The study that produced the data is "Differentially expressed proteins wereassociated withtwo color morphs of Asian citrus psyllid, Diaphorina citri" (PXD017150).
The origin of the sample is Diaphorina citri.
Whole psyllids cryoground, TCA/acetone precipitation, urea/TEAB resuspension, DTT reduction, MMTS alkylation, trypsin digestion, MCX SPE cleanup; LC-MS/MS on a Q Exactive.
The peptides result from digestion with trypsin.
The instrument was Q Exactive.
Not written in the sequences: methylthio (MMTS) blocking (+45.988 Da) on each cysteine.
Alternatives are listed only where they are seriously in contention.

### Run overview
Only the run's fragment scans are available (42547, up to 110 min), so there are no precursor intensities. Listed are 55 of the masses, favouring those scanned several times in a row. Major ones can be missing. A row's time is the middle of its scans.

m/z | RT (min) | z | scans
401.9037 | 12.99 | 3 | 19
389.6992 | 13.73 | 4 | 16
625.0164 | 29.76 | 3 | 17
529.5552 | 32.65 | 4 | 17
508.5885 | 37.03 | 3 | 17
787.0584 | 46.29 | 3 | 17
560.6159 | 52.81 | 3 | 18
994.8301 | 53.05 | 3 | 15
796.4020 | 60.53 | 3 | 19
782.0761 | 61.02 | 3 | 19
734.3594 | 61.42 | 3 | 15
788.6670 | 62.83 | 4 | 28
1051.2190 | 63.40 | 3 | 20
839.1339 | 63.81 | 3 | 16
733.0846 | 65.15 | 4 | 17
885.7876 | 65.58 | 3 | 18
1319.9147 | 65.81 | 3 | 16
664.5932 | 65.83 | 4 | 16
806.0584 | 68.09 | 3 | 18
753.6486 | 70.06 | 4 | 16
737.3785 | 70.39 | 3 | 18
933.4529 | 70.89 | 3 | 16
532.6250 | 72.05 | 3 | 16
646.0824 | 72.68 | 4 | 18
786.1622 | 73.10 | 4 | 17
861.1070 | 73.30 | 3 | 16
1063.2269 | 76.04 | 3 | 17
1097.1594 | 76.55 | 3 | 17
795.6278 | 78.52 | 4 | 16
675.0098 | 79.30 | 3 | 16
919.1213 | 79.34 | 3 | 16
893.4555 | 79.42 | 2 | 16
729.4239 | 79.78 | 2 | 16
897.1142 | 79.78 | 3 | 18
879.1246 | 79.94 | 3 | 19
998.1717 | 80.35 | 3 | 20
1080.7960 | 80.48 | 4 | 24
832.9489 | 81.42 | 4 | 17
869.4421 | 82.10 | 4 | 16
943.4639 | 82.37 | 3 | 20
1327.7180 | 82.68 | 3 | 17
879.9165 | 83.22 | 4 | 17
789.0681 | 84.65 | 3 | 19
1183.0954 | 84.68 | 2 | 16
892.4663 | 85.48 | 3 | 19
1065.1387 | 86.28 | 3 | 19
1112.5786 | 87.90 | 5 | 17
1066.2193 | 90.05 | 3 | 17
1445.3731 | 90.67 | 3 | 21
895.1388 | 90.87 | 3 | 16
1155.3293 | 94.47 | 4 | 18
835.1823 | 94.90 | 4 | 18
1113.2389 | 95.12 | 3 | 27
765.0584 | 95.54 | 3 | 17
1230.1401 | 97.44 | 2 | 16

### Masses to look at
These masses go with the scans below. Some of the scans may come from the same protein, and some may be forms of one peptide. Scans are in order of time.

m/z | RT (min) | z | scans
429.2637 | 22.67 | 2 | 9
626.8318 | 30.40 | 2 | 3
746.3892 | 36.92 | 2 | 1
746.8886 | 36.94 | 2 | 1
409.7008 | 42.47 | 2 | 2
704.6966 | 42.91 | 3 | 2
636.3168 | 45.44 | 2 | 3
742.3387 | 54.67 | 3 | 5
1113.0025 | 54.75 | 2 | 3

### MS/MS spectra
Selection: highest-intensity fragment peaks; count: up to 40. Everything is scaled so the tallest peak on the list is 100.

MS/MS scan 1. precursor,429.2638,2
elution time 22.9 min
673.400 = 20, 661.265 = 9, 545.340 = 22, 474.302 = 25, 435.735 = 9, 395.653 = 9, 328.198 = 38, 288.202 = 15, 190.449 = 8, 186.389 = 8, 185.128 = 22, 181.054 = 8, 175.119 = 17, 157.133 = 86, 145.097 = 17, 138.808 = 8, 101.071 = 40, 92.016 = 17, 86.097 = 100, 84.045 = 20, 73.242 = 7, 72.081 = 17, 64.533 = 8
Ranked matches:
#1 ALQASVLR, 99%
Fragment matches: 72.08 (imm. V), 84.05 (imm. Q-NH3), 86.10 (imm. L/I), 101.07 (imm. Q), 157.13 (a2), 175.12 (y1), 185.13 (b2), 288.20 (y2), 328.20 (y6-H2O²⁺), 474.30 (y4), 545.34 (y5), 673.40 (y6)

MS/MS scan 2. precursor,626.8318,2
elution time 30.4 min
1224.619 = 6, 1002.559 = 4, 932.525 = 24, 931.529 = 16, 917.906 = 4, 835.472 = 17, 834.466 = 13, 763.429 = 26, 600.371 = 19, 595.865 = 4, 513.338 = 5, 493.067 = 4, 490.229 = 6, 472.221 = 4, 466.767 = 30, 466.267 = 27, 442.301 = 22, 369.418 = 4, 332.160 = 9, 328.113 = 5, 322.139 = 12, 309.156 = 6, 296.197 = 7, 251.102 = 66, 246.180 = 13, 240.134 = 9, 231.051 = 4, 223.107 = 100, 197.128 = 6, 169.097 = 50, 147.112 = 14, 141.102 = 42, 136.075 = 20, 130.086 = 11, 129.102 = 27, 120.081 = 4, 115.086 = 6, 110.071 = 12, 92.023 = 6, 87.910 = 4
Ranked matches:
#1 SYAPAYSAPVVK, 99%
Fragment matches: 129.10 (y1-H2O), 130.09 (y1-NH3), 136.08 (imm. Y), 141.10 (internal AP-CO), 147.11 (y1), 169.10 (internal AP), 197.13 (internal PV), 223.11 (a2), 240.13 (internal APA), 246.18 (y2), 251.10 (b2), 296.20 (internal PVV), 322.14 (b3), 332.16 (internal YAP), 442.30 (y4), 466.27 (y9²⁺), 466.77 (y9²⁺+i), 472.22 (b5-H2O), 490.23 (b5), 513.34 (y5), 600.37 (y6), 763.43 (y7), 834.47 (y8), 931.53 (y9), 1002.56 (y10)

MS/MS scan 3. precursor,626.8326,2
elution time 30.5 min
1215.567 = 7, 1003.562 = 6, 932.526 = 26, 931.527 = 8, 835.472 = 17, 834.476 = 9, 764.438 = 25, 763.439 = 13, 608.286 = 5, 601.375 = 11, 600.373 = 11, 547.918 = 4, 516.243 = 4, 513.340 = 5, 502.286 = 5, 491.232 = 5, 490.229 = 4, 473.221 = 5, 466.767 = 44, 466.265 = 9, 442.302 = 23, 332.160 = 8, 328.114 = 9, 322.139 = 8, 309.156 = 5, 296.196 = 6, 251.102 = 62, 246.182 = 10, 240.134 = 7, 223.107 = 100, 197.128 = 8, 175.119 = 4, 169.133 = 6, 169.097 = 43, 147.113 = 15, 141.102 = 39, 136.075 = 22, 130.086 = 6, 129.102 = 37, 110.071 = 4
The same precursor as scan 2 and at about the same time. Recurring here: that scan's y2, y4, y5, y6, y7, y8, y9 and y9²⁺.
Ranked matches:
#1 SYAPAYSAPVVK, 99%
Fragment matches: 129.10 (y1-H2O), 130.09 (y1-NH3), 136.08 (imm. Y), 141.10 (internal AP-CO), 147.11 (y1), 169.10 (internal AP), 169.13 (internal PV-CO), 197.13 (internal PV), 223.11 (a2), 240.13 (internal APA), 246.18 (y2), 251.10 (b2), 296.20 (internal PVV), 322.14 (b3), 332.16 (internal YAP), 442.30 (y4), 466.27 (y9²⁺), 490.23 (b5), 513.34 (y5), 600.37 (y6), 763.44 (y7), 834.48 (y8), 931.53 (y9)

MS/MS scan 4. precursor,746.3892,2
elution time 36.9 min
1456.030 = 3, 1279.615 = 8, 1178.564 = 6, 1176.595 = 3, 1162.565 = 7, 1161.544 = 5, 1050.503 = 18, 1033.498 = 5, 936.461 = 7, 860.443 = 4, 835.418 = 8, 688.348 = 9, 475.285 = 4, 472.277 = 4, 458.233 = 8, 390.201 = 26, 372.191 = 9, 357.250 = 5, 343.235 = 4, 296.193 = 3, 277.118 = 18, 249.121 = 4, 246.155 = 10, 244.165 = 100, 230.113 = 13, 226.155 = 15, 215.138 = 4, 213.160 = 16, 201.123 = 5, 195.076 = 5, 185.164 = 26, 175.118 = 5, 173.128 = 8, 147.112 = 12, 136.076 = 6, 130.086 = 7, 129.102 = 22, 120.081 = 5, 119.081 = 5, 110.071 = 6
Ranked matches:
#1 VLTQNTFSEEVPK, 99%
Fragment matches: 120.08 (imm. F), 129.10 (y1-H2O), 130.09 (y1-NH3), 147.11 (y1), 185.16 (a2), 213.16 (b2), 215.14 (internal LT), 226.16 (y2-H2O), 230.11 (internal TQ), 244.17 (y2), 249.12 (internal TF), 296.19 (b3-H2O), 343.24 (y3), 472.28 (y4), 688.35 (y6), 835.42 (y7), 936.46 (y8), 1050.50 (y9), 1161.54 (y10-NH3), 1178.56 (y10), 1279.62 (y11)

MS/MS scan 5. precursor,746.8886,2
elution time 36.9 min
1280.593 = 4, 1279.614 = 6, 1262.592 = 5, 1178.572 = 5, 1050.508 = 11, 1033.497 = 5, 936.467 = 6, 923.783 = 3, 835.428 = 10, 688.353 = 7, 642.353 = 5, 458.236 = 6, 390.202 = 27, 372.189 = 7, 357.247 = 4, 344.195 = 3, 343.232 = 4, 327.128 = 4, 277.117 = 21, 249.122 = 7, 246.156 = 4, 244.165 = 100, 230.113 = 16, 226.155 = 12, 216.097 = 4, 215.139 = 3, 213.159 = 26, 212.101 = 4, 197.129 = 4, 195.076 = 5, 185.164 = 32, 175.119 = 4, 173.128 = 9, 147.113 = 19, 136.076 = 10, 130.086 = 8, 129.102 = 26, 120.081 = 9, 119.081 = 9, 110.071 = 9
Ranked matches:
#1 VLTQNTFSEEVPK as its M+1 isotope, 99%
Fragment matches: 120.08 (imm. F), 129.10 (y1-H2O), 130.09 (y1-NH3), 147.11 (y1), 185.16 (a2), 197.13 (internal VP), 212.10 (internal TQ-H2O), 213.16 (b2), 215.14 (internal LT), 216.10 (internal NT), 226.16 (y2-H2O), 230.11 (internal TQ), 244.17 (y2), 249.12 (internal TF), 343.23 (y3), 688.35 (y6), 936.47 (y8), 1050.51 (y9), 1178.57 (y10), 1262.59 (y11-NH3), 1279.61 (y11)

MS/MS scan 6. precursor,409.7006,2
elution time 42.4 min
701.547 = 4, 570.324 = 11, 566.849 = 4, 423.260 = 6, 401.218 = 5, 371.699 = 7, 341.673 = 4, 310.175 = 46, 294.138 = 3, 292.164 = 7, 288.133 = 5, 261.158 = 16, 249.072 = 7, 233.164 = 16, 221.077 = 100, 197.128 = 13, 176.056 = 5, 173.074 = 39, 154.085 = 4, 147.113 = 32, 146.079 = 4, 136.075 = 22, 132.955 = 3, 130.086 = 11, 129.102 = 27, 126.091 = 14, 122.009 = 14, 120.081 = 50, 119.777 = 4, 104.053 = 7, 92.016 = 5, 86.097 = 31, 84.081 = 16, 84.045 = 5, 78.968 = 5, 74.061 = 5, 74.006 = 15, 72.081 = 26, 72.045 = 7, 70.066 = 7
Ranked matches: not identified

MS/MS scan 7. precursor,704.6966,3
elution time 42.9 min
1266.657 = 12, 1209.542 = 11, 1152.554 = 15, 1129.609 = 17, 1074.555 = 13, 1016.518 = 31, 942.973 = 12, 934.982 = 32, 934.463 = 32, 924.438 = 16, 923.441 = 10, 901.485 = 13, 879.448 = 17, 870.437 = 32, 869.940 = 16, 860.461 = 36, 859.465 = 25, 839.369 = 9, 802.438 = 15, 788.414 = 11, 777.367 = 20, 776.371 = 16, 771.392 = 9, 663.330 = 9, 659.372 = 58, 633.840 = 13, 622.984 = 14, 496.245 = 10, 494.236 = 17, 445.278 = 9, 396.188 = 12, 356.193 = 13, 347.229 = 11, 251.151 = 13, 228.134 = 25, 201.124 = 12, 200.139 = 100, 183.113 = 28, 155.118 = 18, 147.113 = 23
Ranked matches:
#1 NLQQQSFHIDIEPSQTVK, 99%
Fragment matches: 147.11 (y1), 183.11 (internal TV-H2O), 200.14 (a2), 201.12 (internal TV), 228.13 (b2), 347.23 (y3), 356.19 (b3), 633.84 (y11²⁺), 659.37 (y6), 771.39 (y7-NH3), 788.41 (y7), 869.94 (y15-H2O²⁺), 870.44 (y15-NH3²⁺), 934.46 (y16-NH3²⁺), 942.97 (y16²⁺), 1016.52 (y9), 1129.61 (y10), 1266.66 (y11)
Probable second peptide in the scan: LHGGEPANFLDVGGGATAAQVK, charge 3, m/z 703.70; its peaks: 251.15 (b2), 445.28 (y4), 494.24 (b5), 776.37 (b8), 802.44 (y9), 859.47 (y10), 923.44 (b9)

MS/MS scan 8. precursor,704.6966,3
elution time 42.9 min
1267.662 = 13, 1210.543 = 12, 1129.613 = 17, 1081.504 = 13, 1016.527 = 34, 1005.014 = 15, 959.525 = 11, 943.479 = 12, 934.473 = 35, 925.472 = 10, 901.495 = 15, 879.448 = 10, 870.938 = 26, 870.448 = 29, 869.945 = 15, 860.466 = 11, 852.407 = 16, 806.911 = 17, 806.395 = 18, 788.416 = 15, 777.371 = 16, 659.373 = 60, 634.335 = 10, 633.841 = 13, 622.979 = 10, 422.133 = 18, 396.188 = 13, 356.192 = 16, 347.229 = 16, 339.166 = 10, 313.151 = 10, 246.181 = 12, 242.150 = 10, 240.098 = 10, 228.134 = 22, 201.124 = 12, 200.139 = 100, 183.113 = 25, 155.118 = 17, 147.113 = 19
The same precursor as scan 7 and at about the same time. Recurring here: scan 7's b3, y1, y3, y6, y7, y9, y10 and y11²⁺.
Ranked matches:
#1 NLQQQSFHIDIEPSQTVK, 99%
Fragment matches: 147.11 (y1), 183.11 (internal TV-H2O), 200.14 (a2), 201.12 (internal TV), 228.13 (b2), 242.15 (internal LQ), 246.18 (y2), 313.15 (internal PSQ), 339.17 (b3-NH3), 347.23 (y3), 356.19 (b3), 633.84 (y11²⁺), 659.37 (y6), 788.42 (y7), 869.95 (y15-H2O²⁺), 870.45 (y15-H2O²⁺+i), 901.50 (y8), 1016.53 (y9), 1129.61 (y10)

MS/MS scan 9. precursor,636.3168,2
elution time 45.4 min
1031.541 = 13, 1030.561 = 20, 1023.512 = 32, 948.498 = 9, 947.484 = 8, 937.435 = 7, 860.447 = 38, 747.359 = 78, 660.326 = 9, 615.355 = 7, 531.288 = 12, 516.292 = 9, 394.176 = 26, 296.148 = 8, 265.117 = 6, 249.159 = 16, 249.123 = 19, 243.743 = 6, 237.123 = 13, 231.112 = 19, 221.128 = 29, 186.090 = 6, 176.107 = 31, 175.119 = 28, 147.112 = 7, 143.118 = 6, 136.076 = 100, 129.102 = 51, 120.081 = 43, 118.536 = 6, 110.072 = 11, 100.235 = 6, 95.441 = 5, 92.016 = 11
Ranked matches: unknown

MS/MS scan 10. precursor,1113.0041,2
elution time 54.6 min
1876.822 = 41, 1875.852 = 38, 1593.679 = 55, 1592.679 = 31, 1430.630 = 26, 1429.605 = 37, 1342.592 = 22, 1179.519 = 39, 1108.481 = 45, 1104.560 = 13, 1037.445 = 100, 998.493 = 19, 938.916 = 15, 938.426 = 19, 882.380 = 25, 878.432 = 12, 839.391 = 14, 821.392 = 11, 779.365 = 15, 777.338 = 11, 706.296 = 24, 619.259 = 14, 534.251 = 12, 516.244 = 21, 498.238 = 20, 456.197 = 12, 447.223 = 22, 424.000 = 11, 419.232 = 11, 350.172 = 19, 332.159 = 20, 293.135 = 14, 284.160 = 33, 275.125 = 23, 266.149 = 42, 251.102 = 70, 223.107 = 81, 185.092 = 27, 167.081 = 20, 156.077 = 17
Ranked matches:
#1 SYVPSVYSYAAPYASYYHH, 99%
Fragment matches: 156.08 (y1), 167.08 (internal PS-H2O), 185.09 (internal PS), 223.11 (a2), 251.10 (b2), 266.15 (internal VPS-H2O), 275.13 (y2-H2O), 284.16 (internal VPS), 293.14 (y2), 332.16 (b3-H2O), 350.17 (b3), 447.22 (b4), 456.20 (y3), 516.24 (b5-H2O), 534.25 (b5), 619.26 (y4), 706.30 (y5), 777.34 (y6), 938.43 (y16²⁺), 1037.45 (y8), 1108.48 (y9), 1179.52 (y10), 1342.59 (y11), 1429.61 (y12), 1592.68 (y13), 1593.68 (y13+i), 1875.85 (y16)

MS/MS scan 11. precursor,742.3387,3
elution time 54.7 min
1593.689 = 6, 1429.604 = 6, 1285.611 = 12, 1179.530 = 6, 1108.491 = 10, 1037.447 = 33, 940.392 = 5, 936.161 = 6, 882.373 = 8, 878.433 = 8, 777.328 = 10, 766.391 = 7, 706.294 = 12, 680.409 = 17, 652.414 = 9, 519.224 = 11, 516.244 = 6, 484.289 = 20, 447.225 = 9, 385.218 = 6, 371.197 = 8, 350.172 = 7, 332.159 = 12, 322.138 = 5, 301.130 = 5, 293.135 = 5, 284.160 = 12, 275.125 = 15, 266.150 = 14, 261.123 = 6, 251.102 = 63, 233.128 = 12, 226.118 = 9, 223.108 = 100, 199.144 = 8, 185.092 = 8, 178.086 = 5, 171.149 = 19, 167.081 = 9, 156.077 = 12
The same neutral mass as scan 10, in a different charge state and at about the same time. Recurring here: scan 10's y1, y2, y5, y6, y8, y9, y10 and y12.
Ranked matches:
#1 SYVPSVYSYAAPYASYYHH, 99%
Fragment matches: 156.08 (y1), 167.08 (internal PS-H2O), 185.09 (internal PS), 223.11 (a2), 233.13 (internal PY-CO), 251.10 (b2), 261.12 (internal PY), 266.15 (internal VPS-H2O), 275.13 (y2-H2O), 284.16 (internal VPS), 293.14 (y2), 301.13 (internal YH), 322.14 (internal SYA), 332.16 (b3-H2O), 350.17 (b3), 447.23 (b4), 516.24 (b5-H2O), 519.22 (y8²⁺), 706.29 (y5), 777.33 (y6), 940.39 (y7), 1037.45 (y8), 1108.49 (y9), 1179.53 (y10), 1285.61 (b12), 1429.60 (y12)

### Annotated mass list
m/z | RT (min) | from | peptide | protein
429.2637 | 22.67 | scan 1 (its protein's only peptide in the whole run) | ALQASVLR | Fructose-bisphosphate aldolase (A0A1S3D2U1) (rests on one peptide)
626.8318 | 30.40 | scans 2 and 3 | SYAPAYSAPVVK | Cuticle protein 12.5-like (A0A1S3D5E8)
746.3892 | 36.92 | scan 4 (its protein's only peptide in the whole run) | VLTQNTFSEEVPK | Thioredoxin domain-containing protein 5 homolog (A0A1S3DB21) (rests on one peptide)
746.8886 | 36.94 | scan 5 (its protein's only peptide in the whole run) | VLTQNTFSEEVPK as its M+1 isotope | Thioredoxin domain-containing protein 5 homolog (A0A1S3DB21) (rests on one peptide)
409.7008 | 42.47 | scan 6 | unknown | -
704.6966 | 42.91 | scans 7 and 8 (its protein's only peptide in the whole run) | NLQQQSFHIDIEPSQTVK | UV excision repair protein RAD23 homolog B isoform X1 (A0A3Q0J3R1) (rests on one peptide)
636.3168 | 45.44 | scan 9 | unknown | -
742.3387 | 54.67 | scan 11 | SYVPSVYSYAAPYASYYHH | Cuticle protein 12.5-like (A0A1S3D5E8)
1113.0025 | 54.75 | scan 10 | SYVPSVYSYAAPYASYYHH | Cuticle protein 12.5-like (A0A1S3D5E8)

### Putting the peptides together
- Scans 2, 3, 10 and 11: 2 peptides of Cuticle protein 12.5-like (LOC103511709, A0A1S3D5E8). These scans cover residues 125-155 of its 155 residues.